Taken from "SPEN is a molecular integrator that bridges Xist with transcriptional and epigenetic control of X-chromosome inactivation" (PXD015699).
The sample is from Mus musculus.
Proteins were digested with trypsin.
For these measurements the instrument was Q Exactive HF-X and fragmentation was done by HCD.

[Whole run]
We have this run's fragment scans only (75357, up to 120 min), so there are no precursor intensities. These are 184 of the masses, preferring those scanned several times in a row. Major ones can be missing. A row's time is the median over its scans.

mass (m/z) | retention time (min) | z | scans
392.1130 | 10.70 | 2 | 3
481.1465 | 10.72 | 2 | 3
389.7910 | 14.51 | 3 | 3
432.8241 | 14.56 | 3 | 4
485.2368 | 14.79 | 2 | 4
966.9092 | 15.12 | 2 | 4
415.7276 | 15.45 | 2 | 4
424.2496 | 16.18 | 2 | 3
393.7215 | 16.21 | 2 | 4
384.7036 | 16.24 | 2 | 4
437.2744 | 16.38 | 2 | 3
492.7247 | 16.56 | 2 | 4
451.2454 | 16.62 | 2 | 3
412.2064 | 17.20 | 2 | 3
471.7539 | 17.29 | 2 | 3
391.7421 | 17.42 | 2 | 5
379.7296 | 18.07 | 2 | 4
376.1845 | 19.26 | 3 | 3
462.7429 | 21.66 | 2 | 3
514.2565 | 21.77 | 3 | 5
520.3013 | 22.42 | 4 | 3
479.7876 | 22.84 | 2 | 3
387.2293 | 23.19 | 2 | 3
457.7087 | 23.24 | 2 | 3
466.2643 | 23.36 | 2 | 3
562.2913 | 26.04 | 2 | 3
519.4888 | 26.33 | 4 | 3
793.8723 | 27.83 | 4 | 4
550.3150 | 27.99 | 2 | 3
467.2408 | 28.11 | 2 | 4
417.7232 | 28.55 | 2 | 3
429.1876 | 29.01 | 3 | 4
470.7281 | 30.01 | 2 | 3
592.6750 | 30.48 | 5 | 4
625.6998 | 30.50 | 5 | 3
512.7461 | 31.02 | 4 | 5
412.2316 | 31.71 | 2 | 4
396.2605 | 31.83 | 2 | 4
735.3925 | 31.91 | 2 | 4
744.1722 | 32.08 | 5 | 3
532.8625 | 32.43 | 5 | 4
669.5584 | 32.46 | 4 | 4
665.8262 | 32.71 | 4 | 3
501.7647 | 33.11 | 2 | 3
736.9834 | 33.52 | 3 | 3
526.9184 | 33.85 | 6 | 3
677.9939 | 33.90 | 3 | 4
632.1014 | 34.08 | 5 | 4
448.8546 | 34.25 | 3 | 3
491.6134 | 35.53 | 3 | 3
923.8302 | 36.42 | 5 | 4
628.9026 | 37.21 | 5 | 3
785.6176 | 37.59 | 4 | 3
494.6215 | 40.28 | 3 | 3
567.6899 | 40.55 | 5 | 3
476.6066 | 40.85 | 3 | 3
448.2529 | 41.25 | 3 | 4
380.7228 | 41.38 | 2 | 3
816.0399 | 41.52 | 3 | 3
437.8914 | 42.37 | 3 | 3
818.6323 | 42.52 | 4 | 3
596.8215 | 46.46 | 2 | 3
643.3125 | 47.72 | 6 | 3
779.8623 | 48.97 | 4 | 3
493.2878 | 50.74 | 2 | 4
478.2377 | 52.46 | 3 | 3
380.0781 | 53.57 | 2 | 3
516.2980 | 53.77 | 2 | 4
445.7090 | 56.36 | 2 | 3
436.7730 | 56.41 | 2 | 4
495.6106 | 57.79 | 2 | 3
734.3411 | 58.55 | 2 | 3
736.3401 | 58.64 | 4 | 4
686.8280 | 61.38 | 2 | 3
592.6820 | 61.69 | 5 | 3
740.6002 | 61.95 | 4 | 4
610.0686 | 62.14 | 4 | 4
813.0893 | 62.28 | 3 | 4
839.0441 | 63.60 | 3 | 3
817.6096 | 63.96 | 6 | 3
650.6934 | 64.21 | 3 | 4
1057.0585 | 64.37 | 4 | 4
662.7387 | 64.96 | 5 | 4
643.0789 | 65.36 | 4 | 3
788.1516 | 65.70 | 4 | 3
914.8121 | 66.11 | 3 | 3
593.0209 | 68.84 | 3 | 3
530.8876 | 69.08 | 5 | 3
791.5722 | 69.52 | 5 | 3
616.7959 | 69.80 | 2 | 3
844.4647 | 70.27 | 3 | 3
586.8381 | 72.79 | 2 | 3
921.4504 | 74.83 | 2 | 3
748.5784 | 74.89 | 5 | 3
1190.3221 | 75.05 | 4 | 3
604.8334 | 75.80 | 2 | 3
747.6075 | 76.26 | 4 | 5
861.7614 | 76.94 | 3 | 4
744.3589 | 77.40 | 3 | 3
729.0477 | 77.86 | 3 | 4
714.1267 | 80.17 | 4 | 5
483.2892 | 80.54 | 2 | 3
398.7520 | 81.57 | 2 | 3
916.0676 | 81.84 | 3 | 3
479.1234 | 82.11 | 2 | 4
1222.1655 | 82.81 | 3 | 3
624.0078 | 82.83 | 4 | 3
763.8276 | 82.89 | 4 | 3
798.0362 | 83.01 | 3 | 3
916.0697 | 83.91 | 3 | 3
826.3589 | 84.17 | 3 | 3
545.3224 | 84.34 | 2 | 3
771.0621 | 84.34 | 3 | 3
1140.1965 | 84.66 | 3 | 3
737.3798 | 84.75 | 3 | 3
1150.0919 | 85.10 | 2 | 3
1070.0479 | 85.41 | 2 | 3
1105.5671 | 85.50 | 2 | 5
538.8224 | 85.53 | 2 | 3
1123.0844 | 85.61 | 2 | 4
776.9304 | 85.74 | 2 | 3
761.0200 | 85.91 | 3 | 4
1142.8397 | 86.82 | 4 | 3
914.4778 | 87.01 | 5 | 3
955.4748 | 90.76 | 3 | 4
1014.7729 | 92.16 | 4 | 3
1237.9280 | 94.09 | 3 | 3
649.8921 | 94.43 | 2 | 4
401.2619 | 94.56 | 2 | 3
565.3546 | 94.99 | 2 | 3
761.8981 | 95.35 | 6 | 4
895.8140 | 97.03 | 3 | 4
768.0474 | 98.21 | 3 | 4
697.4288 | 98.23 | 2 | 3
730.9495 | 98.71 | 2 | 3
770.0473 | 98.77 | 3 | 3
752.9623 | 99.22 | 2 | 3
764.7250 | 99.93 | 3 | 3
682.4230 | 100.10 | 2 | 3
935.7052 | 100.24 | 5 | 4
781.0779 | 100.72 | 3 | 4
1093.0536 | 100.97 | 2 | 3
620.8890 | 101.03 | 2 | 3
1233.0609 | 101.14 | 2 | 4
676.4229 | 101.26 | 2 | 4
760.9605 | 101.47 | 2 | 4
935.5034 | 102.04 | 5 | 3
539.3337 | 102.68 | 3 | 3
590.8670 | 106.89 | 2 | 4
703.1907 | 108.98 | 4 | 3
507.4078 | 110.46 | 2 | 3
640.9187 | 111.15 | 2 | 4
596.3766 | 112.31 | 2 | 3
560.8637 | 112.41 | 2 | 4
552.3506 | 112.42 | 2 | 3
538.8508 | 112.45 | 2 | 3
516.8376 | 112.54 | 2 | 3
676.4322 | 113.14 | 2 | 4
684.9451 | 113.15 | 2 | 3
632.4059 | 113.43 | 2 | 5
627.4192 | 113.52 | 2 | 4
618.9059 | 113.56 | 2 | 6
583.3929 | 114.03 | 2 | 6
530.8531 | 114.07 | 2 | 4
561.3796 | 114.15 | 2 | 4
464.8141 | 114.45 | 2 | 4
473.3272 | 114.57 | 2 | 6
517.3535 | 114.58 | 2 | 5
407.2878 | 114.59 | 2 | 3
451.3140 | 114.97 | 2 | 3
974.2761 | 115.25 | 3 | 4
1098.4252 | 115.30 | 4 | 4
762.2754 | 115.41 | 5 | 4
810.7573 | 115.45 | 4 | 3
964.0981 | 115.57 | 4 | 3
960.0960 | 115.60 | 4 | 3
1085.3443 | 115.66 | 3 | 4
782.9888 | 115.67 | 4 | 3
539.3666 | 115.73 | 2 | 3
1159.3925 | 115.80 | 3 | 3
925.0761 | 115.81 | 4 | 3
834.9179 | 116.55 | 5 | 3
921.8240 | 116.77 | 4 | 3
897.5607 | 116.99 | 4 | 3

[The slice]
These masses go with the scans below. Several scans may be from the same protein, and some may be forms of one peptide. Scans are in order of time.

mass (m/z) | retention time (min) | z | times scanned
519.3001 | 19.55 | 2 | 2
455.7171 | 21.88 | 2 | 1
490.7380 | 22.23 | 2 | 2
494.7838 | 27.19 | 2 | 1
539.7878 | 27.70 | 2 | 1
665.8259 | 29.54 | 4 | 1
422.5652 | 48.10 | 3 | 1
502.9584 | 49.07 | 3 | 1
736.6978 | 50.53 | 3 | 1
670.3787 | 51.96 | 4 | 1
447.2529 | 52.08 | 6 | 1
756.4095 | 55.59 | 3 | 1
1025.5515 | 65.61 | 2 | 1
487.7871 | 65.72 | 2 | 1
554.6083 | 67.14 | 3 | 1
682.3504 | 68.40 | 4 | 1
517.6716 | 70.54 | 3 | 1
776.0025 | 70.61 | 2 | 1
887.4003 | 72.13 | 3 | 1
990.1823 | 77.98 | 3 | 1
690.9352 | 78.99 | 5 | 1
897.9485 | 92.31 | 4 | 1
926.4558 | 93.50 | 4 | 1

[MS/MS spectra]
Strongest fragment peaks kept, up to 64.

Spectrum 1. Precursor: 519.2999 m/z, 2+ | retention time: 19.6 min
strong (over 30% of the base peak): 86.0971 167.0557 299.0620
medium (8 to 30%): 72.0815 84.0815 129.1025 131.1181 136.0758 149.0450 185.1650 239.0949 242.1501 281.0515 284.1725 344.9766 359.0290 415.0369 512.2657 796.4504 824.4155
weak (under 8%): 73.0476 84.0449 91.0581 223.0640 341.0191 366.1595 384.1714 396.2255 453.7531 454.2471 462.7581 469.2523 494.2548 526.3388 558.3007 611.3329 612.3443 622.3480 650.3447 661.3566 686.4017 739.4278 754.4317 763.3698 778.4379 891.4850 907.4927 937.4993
Plausible peptides:
1) LQGKVPMHK [99%]
Source protein: Steroid hormone receptor ERR2 (Esrrb, Q61539)
Interpreted peaks:
86.10	imm. L/I
129.10	y1-H2O
512.27	y4
796.45	y7
242.15	b2
72.08	imm. V
84.08	imm. K-NH3
284.17	y2
454.25	y8-NH3++
611.33	y5
494.25	y4-H2O
526.34	b5
462.76	y8++
366.16	PMH internal
754.43	b7
84.04	imm. Q-NH3
891.49	b8
739.43	y6

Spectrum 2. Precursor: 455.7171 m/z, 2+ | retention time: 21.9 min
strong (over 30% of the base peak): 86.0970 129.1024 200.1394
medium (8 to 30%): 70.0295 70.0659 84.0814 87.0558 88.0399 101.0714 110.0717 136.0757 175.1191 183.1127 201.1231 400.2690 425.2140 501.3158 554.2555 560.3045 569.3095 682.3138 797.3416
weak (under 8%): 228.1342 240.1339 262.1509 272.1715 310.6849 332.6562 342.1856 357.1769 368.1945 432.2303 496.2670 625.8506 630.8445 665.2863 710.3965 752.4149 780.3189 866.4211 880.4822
Plausible peptides:
1) IDQEYSR [99%]
Source protein: Disks large homolog 5 (Dlg5, E9Q9R9)
Interpreted peaks:
86.10	imm. L/I
88.04	imm. D
797.34	y6
175.12	y1
682.31	y5
201.12	a2
425.21	y3
101.07	imm. Q
554.26	y4
136.08	imm. Y
332.66	y5-H2O++
262.15	y2
665.29	y5-NH3
357.18	b3
780.32	y6-NH3

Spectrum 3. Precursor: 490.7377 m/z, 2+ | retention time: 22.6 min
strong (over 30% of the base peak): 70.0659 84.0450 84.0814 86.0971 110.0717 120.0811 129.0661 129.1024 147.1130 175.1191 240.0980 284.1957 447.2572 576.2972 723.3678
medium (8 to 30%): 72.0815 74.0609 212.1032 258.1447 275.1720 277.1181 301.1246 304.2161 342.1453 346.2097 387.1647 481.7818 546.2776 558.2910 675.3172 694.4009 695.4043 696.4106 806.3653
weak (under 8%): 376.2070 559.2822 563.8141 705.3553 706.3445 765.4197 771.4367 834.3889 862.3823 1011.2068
Plausible peptides:
1) EQFETAQK [99%]
Source protein: Disks large homolog 5 (Dlg5, E9Q9R9)
Interpreted peaks:
120.08	imm. F
129.10	y1-H2O
240.10	b2-H2O
147.11	y1
447.26	y4
723.37	y6
84.05	imm. E-H2O
84.08	imm. K-NH3
576.30	y5
258.14	y2-NH3
346.21	y3
275.17	y2
277.12	FE internal
558.29	y5-H2O
387.16	b3-H2O
74.06	imm. T
705.36	y6-H2O
706.34	y6-NH3

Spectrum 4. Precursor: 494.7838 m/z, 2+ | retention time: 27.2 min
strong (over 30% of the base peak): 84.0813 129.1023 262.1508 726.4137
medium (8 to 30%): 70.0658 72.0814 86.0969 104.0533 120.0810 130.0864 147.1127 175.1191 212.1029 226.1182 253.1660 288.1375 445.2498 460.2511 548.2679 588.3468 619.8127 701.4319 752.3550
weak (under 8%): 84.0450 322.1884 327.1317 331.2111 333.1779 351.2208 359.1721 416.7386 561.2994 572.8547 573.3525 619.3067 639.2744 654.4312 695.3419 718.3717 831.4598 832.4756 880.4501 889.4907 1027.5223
Plausible peptides:
1) VGMLKEGVR [99%]
Source protein: Steroid hormone receptor ERR2 (Esrrb, Q61539) (or a close relative)
Interpreted peaks:
129.10	a2
84.08	imm. K-NH3
86.10	imm. L/I
445.25	y8++
175.12	y1
104.05	imm. M
72.08	imm. V
588.35	y5
701.43	y6
460.25	y4
288.14	b3
416.74	y7++
331.21	y3
84.05	imm. E-H2O
889.49	y8
351.22	y6++
832.48	y7
Looks chimeric with: KDPNFKGFSGAGEK (3+), giving y1 147.11, y3 333.18, y6 548.27, y8 752.36, y9 880.45, y10 1027.52

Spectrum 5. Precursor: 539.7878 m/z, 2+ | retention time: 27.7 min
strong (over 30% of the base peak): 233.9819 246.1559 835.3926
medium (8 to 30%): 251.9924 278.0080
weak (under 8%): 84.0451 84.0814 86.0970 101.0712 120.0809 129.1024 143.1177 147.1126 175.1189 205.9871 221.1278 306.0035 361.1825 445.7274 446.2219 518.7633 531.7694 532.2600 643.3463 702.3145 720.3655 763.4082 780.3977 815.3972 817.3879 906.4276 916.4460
Plausible peptides:
1) AVQHFYSVK [90%]
Source protein: Steroid hormone receptor ERR2 (Esrrb, Q61539)
Interpreted peaks:
120.08	imm. F
143.12	a2
815.40	b7-H2O
147.11	y1
129.10	y1-H2O
101.07	imm. Q
780.40	y6
446.22	y7-NH3++
643.35	y5
84.08	imm. K-NH3
445.73	y7-H2O++
84.05	imm. Q-NH3

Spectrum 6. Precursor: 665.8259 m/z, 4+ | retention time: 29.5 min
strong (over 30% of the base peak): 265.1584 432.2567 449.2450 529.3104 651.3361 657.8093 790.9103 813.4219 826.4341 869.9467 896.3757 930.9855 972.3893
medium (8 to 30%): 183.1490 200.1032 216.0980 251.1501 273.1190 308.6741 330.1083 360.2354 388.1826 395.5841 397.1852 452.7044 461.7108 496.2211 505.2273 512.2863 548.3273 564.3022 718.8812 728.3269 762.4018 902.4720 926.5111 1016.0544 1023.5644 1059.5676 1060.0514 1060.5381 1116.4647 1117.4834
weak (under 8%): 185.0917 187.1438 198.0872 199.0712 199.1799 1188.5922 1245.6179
Plausible peptides:
1) EHRQQNESAGSEAQEVIPRPAGNR [90%]
Source protein: Smad nuclear-interacting protein 1 (Snip1, Q8BIZ6)
Interpreted peaks:
790.91	y15++
826.43	y16++
869.95	y17++
762.40	y14++
216.10	SAG internal
496.22	b8-H2O++
718.88	y13++
461.71	b7++
505.23	b8++
388.18	b6-H2O++
452.70	b7-H2O++
397.19	b6++
198.09	SAG-H2O internal
1188.59	y22-H2O++
Looks chimeric with: HLSSTSDDEPLSSVNHAAK (3+), giving b2 251.15, b7 728.33, y8 813.42, y9 926.51, b9 972.39, y10 1023.56

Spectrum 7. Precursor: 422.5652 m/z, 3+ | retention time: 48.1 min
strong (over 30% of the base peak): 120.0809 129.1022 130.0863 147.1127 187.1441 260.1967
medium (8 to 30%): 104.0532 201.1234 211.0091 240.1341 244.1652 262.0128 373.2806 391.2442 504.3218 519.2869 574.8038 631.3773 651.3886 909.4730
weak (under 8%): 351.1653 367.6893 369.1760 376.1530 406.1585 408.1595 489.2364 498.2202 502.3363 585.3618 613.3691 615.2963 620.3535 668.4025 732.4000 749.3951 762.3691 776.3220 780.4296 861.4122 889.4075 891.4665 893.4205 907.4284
Plausible peptides:
1) VEKEEFMILK [99%]
Source protein: Steroid hormone receptor ERR2 (Esrrb, Q61539)
Interpreted peaks:
129.10	y1-H2O
147.11	y1
120.08	imm. F
260.20	y2
187.14	y3++
130.09	y1-NH3
104.05	imm. M
201.12	a2
909.47	y7
373.28	y3
504.32	y4
574.80	y9-H2O++
651.39	y5
519.29	y8++
780.43	y6
406.16	EEF internal
762.37	b6
615.30	b5
891.47	y7-H2O
408.16	EFM internal

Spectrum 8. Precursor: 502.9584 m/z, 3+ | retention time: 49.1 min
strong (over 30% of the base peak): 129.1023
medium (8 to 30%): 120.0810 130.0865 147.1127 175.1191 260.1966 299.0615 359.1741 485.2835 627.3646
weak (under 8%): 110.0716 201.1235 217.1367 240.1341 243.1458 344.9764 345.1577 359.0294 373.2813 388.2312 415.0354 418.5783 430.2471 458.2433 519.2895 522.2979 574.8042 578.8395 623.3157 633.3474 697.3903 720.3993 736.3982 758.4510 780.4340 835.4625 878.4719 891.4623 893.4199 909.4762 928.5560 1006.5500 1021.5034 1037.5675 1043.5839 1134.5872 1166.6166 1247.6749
Compared with scan 7, the neutral mass is about 241.18 Da heavier. Recurring here: that scan's y1, y2, y3, y6, y7 and y8++.
Plausible peptides:
1) LKVEKEEFMILK [99%]
Source protein: Steroid hormone receptor ERR2 (Esrrb, Q61539)
Interpreted peaks:
129.10	y1-H2O
120.08	imm. F
147.11	y1
130.09	y1-NH3
260.20	y2
633.35	y10++
697.39	y11++
519.29	y8++
909.48	y7
780.43	y6
574.80	y9-H2O++
1037.57	y8
1134.59	b9
373.28	y3
891.46	y7-H2O
1166.62	y9
1247.67	b10
Looks chimeric with: IMNVIGEPIDERGPIKTK (4+), giving b3 359.17, b4 458.24, y8 928.56, y9 1043.58

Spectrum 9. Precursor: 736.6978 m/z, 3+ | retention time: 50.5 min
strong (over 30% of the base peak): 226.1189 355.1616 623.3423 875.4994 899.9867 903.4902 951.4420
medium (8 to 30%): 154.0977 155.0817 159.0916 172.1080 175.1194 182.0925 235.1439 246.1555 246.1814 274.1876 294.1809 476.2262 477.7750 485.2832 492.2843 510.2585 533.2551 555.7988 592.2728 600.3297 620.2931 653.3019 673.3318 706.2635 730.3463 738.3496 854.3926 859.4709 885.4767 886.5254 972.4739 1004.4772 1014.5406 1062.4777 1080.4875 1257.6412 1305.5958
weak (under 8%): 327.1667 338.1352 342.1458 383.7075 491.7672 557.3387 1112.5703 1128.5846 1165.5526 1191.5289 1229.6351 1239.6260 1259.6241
Plausible peptides:
1) SRLSLSTGTPQEPSFSGDDVK [90%]
Source protein: Lysine-specific demethylase 4B (Kdm4b, Q91VY5)
Interpreted peaks:
951.44	y9
903.49	b9
226.12	PQ internal
355.16	PQE internal
875.50	a9
653.30	y12++
1080.49	y10
854.39	y8
885.48	b9-H2O
1257.64	b12
620.29	y6
1305.60	y12
476.23	y4
246.18	y2
555.80	b11-H2O++
1062.48	y10-H2O
533.26	y5
1191.53	y11-NH3
557.34	b5
1128.58	b11
327.17	TPQ internal
491.77	b10-H2O++
1239.63	b12-H2O

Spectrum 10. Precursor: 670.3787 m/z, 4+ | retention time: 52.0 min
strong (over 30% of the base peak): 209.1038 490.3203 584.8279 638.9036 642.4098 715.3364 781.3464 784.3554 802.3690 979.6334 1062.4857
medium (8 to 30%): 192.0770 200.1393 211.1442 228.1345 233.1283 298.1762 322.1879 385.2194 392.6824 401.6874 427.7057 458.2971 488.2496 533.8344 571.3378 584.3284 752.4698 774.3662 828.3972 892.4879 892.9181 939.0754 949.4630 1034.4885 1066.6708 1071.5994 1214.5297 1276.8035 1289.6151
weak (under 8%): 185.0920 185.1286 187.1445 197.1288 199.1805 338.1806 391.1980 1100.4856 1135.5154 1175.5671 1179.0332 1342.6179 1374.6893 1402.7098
Plausible peptides:
1) RLDSENSPYLNLPISPPAKKPLTK [90%]
Source protein: Steroid hormone receptor ERR2 (Esrrb, Q61539)
Interpreted peaks:
638.90	y12++
802.37	b7
1062.49	b9
715.34	b6
979.63	y9
490.32	y9++
784.36	b7-H2O
533.83	y10++
1276.80	y12
1066.67	y10
228.13	LN internal
211.14	LP internal
298.18	PIS internal
752.47	y14++
458.30	y4
392.68	b7-H2O++
1289.62	b11
488.25	PYLN internal
200.14	AK internal
939.08	y17++
401.69	b7++
385.22	b3
1034.49	a9
1175.57	b10
391.20	YLN internal
185.09	SP internal
1402.71	b12
Looks chimeric with: AHLSENELEALEKNDMEQMKYR (4+), giving b2 209.10, b3 322.19, y2 338.18, b7 781.35, y8 1100.49, y9 1214.53, y10 1342.62

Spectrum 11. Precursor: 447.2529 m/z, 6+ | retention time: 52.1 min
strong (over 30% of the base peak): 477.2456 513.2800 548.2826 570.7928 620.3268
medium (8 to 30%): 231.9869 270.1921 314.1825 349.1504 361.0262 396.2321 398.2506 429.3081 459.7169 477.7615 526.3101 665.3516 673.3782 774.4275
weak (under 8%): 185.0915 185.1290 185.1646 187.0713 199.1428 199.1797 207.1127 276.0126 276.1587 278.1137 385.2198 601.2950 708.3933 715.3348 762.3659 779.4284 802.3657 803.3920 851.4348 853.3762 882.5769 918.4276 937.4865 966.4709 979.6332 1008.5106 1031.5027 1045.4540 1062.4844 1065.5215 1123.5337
Same neutral mass as scan 10, in a different charge state and at about the same time. The peaks in common include that scan's b3, b6, b7, b9 and y9.
Plausible peptides:
1) RLDSENSPYLNLPISPPAKKPLTK [90%]
Source protein: Steroid hormone receptor ERR2 (Esrrb, Q61539)
Interpreted peaks:
270.19	b2
601.30	b5
385.22	b3
715.33	b6
882.58	y8
802.37	b7
1062.48	b9
979.63	y9
1045.45	b9-NH3
Looks chimeric with: RLQQFLEFKE (3+), giving b3 398.25, b4 526.31, y5 665.35, b5 673.38

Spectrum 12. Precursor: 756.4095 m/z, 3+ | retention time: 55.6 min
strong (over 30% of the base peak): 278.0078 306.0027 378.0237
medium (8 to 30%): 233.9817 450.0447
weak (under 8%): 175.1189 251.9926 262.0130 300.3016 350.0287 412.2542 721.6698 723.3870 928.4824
Plausible peptides:
1) RRLDSENSPYLNLPISPPAK [60%]
2) something unlisted [40%]
Source protein: Steroid hormone receptor ERR2 (Esrrb, Q61539), if the peptide is right
Interpreted peaks:
412.25	y4
928.48	b16++

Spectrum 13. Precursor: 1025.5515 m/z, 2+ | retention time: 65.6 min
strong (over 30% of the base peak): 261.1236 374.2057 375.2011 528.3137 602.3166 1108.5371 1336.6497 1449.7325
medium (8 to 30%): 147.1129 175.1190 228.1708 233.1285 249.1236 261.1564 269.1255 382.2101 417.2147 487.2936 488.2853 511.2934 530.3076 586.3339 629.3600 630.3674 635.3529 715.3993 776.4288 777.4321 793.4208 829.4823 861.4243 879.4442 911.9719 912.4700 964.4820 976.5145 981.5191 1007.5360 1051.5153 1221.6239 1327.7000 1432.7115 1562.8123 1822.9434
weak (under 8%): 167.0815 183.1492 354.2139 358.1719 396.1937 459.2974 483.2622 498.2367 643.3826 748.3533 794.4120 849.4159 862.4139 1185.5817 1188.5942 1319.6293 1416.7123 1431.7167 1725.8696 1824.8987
Plausible peptides:
1) VKPYIIDLGSGNGTFLNNK [99%]
Source protein: Smad nuclear-interacting protein 1 (Snip1, Q8BIZ6)
Interpreted peaks:
261.12	PY internal
1108.54	y11
374.21	PYI internal
1336.65	y13
1449.73	y14
375.20	y3
602.32	y12-H2O++
233.13	PY-CO internal
912.47	y17++ M+1
1221.62	y12
488.29	b4
1822.94	y17
911.97	y17++
1562.81	b15
1051.52	y10
261.16	y2
964.48	y9
249.12	TF internal
487.29	PYII internal
1432.71	y14-NH3
635.35	y5
715.40	PYIIDL internal
147.11	y1
228.17	b2
793.42	y7
829.48	b7
1319.63	y13-NH3
358.17	y3-NH3
1431.72	y14-H2O
1725.87	y16

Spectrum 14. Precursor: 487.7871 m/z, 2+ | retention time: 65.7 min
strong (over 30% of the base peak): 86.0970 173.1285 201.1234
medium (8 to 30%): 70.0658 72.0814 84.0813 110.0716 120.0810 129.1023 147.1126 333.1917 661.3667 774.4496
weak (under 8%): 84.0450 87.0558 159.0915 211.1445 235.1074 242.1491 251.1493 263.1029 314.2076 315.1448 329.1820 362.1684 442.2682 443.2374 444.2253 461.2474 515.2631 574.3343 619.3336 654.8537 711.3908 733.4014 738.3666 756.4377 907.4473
Plausible peptides:
1) SLLSLQWK [99%]
Source protein: Lysine-specific demethylase 4B (Kdm4b, Q91VY5)
Interpreted peaks:
173.13	a2
86.10	imm. L/I
201.12	b2
774.45	y6
661.37	y5
333.19	y2
129.10	y1-H2O
84.08	imm. K-NH3
147.11	y1
159.09	imm. W
574.33	y4
84.05	imm. Q-NH3
329.18	SLQ internal
444.23	y3-NH3
242.15	LQ internal
443.24	y3-H2O
461.25	y3
442.27	LSLQ internal
315.14	QW internal
314.21	b3
515.26	SLQW internal
756.44	y6-H2O

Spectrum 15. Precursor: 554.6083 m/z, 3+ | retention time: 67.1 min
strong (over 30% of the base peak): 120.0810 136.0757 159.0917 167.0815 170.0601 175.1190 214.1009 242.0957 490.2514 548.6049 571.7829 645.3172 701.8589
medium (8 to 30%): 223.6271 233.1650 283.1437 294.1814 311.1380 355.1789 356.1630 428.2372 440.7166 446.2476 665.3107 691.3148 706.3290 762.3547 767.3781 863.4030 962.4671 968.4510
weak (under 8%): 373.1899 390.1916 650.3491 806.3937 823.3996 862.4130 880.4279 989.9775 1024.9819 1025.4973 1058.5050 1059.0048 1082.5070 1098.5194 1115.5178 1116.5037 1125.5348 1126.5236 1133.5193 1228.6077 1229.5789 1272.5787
Plausible peptides:
1) QMLFYVTAFDRDR [99%]
Source protein: E3 ubiquitin-protein ligase TRIP12 (Trip12, G5E870)
Interpreted peaks:
120.08	imm. F
571.78	y9++
645.32	y10++
701.86	y11++
175.12	y1
490.25	y8++
136.08	imm. Y
548.60	precursor-H2O+++
242.10	b2-H2O
440.72	y7++
863.40	y7-NH3
283.14	FY-CO internal
223.63	y3++
356.16	b3-NH3
428.24	y3-H2O
767.38	y12++
311.14	FY internal
762.35	y6-NH3
691.31	y5-NH3
355.18	b3-H2O
446.25	y3
665.31	b5-H2O
962.47	y8-NH3
390.19	y6++
880.43	y7
373.19	b3
862.41	y7-H2O
1125.53	y9-NH3

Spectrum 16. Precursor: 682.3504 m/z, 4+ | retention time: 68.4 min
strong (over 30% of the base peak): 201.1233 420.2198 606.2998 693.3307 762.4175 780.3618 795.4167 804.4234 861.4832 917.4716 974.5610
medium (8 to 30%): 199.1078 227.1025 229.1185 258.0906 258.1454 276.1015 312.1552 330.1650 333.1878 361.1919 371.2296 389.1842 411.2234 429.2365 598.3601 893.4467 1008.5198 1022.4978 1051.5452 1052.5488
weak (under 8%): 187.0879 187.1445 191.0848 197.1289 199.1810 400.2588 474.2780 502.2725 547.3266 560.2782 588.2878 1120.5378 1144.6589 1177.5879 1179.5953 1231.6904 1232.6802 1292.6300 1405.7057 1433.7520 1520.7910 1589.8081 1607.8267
Plausible peptides:
1) DLTVLDHTRPTALSSPELSSWSASR [99%]
Source protein: Lysine-specific demethylase 4B (Kdm4b, Q91VY5)
Interpreted peaks:
917.47	b17++
780.36	y7
420.22	y4
606.30	y5
693.33	y6
795.42	b15-H2O++
804.42	b15++
201.12	a2
227.10	PE internal
893.45	y8
333.19	y3
312.16	b3-H2O
411.22	b4-H2O
229.12	b2
330.17	b3
1008.52	b19-H2O++
1052.55	b9 M+1
1051.55	b9
199.11	PT internal
429.24	b4
1022.50	y9
1607.83	b15
588.29	y5-H2O
560.28	y10++
1520.79	b14

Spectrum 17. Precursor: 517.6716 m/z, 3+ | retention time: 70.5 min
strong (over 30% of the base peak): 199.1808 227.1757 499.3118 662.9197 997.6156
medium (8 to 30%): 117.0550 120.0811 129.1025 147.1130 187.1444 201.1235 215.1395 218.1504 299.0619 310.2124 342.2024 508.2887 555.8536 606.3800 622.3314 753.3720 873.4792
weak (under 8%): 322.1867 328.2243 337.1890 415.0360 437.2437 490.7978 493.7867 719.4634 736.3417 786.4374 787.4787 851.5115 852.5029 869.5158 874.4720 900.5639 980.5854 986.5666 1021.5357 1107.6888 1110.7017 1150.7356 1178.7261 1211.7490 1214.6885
Plausible peptides:
1) LLLTLPLLRQTAAK [99%]
Source protein: Steroid hormone receptor ERR2 (Esrrb, Q61539)
Interpreted peaks:
199.18	a2
499.31	y9++
227.18	b2
997.62	y9
662.92	y12++
187.14	LT-CO internal
129.10	y1-H2O
147.11	y1
606.38	y11++
215.14	LT internal
555.85	y10++
310.21	LLT-H2O internal
218.15	y2
201.12	y2-NH3
328.22	LLT internal
719.46	y13++
900.56	y8
1110.70	y10
787.48	y7
490.80	y9-NH3++
980.59	y9-NH3
1211.75	y11

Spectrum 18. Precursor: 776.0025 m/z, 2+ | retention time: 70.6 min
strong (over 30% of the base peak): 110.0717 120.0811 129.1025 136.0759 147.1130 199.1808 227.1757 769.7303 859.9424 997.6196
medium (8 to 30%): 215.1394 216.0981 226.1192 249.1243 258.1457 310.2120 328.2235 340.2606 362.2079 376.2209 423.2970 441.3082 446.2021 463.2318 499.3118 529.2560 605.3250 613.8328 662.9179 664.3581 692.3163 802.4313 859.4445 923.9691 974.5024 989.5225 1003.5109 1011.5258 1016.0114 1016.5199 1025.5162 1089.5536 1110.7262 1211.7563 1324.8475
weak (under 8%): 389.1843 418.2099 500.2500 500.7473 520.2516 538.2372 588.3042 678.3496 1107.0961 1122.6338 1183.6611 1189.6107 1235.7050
Same neutral mass as scan 17, in a different charge state and at about the same time. The peaks in common include scan 17's b2, y1, y9, y9++, y11 and y12++.
Plausible peptides:
1) LLLTLPLLRQTAAK [90%]
Source protein: Steroid hormone receptor ERR2 (Esrrb, Q61539)
Interpreted peaks:
129.10	y1-H2O
997.62	y9
147.11	y1
227.18	b2
199.18	a2
423.30	b4-H2O
441.31	b4
310.21	LLT-H2O internal
1211.76	y11
662.92	y12++
499.31	y9++
328.22	LLT internal
340.26	b3
Looks chimeric with: SFQEALAIYPPCGR (2+), giving y5 529.26, y6 692.32, y9 989.52, y11 1189.61

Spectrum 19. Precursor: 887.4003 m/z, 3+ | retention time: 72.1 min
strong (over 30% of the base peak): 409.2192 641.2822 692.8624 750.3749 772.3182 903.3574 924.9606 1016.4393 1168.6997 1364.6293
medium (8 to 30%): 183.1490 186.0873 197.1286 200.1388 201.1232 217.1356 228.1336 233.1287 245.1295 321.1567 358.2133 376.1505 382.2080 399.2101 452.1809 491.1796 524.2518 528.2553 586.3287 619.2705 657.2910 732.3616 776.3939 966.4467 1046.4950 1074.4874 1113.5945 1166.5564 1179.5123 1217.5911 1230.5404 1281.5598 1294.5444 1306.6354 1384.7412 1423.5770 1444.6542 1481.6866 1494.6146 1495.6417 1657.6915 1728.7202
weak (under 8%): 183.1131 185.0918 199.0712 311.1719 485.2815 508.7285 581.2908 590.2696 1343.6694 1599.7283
Plausible peptides:
1) SLPYDDKLAYAEDYIMDEEHSR [99%]
Source protein: Steroid hormone receptor ERR2 (Esrrb, Q61539)
Interpreted peaks:
903.36	y7
1016.44	y8
772.32	y6
657.29	y5
201.12	b2
1230.54	y20++
1179.51	y9
619.27	PYDDK internal
1166.56	b10
732.36	PYDDKL internal
1294.54	y10
399.21	y3
1494.61	y12
528.26	y4
1423.58	y11
1728.72	y14
452.18	y7++
1657.69	y13
376.15	PYD internal
491.18	PYDD internal
1481.69	b13
508.73	y8++
183.11	b2-H2O
590.27	y9++

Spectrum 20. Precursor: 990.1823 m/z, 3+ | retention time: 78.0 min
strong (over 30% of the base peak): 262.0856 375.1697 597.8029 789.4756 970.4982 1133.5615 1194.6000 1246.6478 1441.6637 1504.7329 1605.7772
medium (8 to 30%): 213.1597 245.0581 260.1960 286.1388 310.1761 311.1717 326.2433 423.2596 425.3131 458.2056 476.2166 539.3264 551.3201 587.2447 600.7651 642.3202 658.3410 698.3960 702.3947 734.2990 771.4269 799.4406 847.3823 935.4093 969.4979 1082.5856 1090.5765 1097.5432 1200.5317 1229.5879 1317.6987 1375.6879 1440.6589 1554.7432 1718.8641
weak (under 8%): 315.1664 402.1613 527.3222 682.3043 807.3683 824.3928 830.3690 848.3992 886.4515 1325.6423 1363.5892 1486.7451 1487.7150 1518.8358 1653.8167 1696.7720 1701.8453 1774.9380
Plausible peptides:
1) IVSNLLGVEQDKLYAMPPNDIPEGDIK [90%]
Source protein: Steroid hormone receptor ERR2 (Esrrb, Q61539)
Interpreted peaks:
1194.60	y11
597.80	y11++
658.34	y6
213.16	b2
1097.54	y10
260.20	y2
771.43	y7
527.32	b5
1325.64	y12
886.45	y8
1774.94	b16
Looks chimeric with: NM[Oxidation]LTEELYGNTFQLYK (2+), giving b2 262.09, y2 310.18, b3 375.17, y3 423.26, b4 476.22, y4 551.32, b6 734.30, b7 847.38, y8 970.50, y9 1133.56, y10 1246.65, y11 1375.69, y12 1504.73, y13 1605.78, y14 1718.86

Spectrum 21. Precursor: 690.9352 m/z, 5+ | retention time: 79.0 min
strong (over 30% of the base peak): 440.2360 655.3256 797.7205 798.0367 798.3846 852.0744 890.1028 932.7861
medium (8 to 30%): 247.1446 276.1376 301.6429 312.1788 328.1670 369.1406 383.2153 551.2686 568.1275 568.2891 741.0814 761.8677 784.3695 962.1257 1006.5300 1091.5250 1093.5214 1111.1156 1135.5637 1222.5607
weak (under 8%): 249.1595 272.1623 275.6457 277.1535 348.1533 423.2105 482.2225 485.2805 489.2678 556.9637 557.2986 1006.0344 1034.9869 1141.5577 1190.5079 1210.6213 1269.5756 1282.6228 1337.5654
Plausible peptides:
1) IMTFRPTMDEFRDFNRYVAYIESQGAHR [90%]
Source protein: Lysine-specific demethylase 4B (Kdm4b, Q91VY5)
Interpreted peaks:
440.24	y4
852.07	b20+++
932.79	b22+++
655.33	y6
797.72	b19+++
568.29	y5
784.37	y7
1093.52	b9
551.27	y5-NH3
312.18	y2
328.17	y6++
383.22	y3
276.14	y5-NH3++
1222.56	b10
277.15	YI internal
249.16	YI-CO internal
423.21	y4-NH3

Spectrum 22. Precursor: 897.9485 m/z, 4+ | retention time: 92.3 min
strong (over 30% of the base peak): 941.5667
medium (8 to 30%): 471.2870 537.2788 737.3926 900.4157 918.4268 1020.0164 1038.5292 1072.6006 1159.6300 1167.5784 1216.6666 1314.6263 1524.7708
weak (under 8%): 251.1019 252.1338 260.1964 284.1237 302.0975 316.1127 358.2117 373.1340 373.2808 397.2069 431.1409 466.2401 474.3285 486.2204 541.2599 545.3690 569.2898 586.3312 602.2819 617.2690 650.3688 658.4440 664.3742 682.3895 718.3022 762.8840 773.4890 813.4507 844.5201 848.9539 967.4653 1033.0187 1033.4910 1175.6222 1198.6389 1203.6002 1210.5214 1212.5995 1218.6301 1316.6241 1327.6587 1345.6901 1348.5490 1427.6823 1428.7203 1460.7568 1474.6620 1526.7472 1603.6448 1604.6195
Plausible peptides:
1) SGSKDGKDLLALDTFSNDSIPLFEDSVSLAYQR [90%]
Source protein: Disks large homolog 5 (Dlg5, E9Q9R9)
Interpreted peaks:
737.39	y6
1524.77	y13
1167.58	y10
537.28	y4
1038.53	y9
1314.63	y11
918.43	b26+++
466.24	y3
762.88	y13++
967.47	b19-H2O++
602.28	PLFED internal
1526.75	b29++
1033.02	b20++
650.37	y5
358.21	PLF internal
Looks chimeric with: LEQDMTTVDEADEGSMPADIATLLK (3+), giving y2 260.20, y3 373.28, y4 474.33, b4 486.22, y5 545.37, b6 718.30, y9 941.57, y10 1072.60, y12 1216.67, b12 1348.55

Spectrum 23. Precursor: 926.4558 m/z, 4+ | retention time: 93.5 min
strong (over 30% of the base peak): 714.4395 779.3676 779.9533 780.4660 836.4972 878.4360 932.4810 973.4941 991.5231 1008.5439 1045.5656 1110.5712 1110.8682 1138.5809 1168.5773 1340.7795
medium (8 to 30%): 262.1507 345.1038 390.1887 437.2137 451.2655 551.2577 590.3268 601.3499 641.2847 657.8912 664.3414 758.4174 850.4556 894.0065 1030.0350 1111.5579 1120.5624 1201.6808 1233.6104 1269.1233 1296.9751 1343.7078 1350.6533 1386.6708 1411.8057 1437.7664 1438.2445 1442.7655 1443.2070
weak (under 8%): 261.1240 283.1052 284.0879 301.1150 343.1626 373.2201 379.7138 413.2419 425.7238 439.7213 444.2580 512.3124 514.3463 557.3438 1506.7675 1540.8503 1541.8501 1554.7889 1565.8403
Compared with scan 19, the neutral mass is about 1042.62 Da heavier. Moved by the same mass, divided by the ion's charge: scan 19's y7++ to 973.49 (y16++ here), y8++ to 1030.04 (y17++ here), y9++ to 1111.56 (y18++ here).
Plausible peptides:
1) SLPYDDKLAYAEDYIMDEEHSRLVGLLDLYR [90%]
Source protein: Steroid hormone receptor ERR2 (Esrrb, Q61539)
Interpreted peaks:
973.49	y16++
932.48	b8
1111.56	y18++
850.46	y14++
1030.04	y17++
1269.12	y21++
1350.65	y22++
1233.61	y20++
451.27	y3
1506.77	y25++

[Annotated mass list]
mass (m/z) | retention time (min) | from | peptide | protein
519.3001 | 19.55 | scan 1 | LQGKVPMHK | Esrrb
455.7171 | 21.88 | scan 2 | IDQEYSR | Dlg5
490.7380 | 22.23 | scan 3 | EQFETAQK | Dlg5
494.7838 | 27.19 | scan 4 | VGMLKEGVR | Esrrb (or a close relative)
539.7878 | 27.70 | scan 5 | AVQHFYSVK | Esrrb
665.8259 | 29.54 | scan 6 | EHRQQNESAGSEAQEVIPRPAGNR | Snip1
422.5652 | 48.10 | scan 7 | VEKEEFMILK | Esrrb
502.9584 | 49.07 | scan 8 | LKVEKEEFMILK | Esrrb
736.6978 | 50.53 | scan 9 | SRLSLSTGTPQEPSFSGDDVK | Kdm4b
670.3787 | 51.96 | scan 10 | RLDSENSPYLNLPISPPAKKPLTK | Esrrb
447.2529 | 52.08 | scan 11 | RLDSENSPYLNLPISPPAKKPLTK | Esrrb
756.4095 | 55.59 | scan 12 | RRLDSENSPYLNLPISPPAK (uncertain) | Esrrb, if the peptide is right
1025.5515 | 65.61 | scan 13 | VKPYIIDLGSGNGTFLNNK | Snip1
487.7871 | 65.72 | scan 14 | SLLSLQWK | Kdm4b
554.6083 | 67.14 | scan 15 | QMLFYVTAFDRDR | Trip12
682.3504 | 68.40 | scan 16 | DLTVLDHTRPTALSSPELSSWSASR | Kdm4b
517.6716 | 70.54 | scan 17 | LLLTLPLLRQTAAK | Esrrb
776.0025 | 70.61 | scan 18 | LLLTLPLLRQTAAK | Esrrb
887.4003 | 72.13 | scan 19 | SLPYDDKLAYAEDYIMDEEHSR | Esrrb
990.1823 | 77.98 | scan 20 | IVSNLLGVEQDKLYAMPPNDIPEGDIK | Esrrb
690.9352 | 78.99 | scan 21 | IMTFRPTMDEFRDFNRYVAYIESQGAHR | Kdm4b
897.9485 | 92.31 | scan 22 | SGSKDGKDLLALDTFSNDSIPLFEDSVSLAYQR | Dlg5
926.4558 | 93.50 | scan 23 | SLPYDDKLAYAEDYIMDEEHSRLVGLLDLYR | Esrrb

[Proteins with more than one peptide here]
- Scans 1, 4, 5, 7, 8, 10, 11, 17, 18, 19, 20 and 23: 10 peptides of Steroid hormone receptor ERR2 (Esrrb, Q61539). These scans cover residues 166-174, 188-238, 292-322, 334-345 and 392-423 of its 433 residues. 1 of the peptides could also come from a close relative. Scan 12 may belong here too.
- Scans 2, 3 and 22: 3 peptides of Disks large homolog 5 (Dlg5, E9Q9R9). These scans cover residues 1700-1732 and 1870-1884 of its 1921 residues.
- Scans 6 and 13: 2 peptides of Smad nuclear-interacting protein 1 (Snip1, Q8BIZ6). These scans cover residues 178-201 and 311-329 of its 383 residues.
- Scans 9, 14, 16 and 21: 4 peptides of Lysine-specific demethylase 4B (Kdm4b, Q91VY5). These scans cover residues 15-42, 338-362, 651-658 and 1024-1044 of its 1086 residues.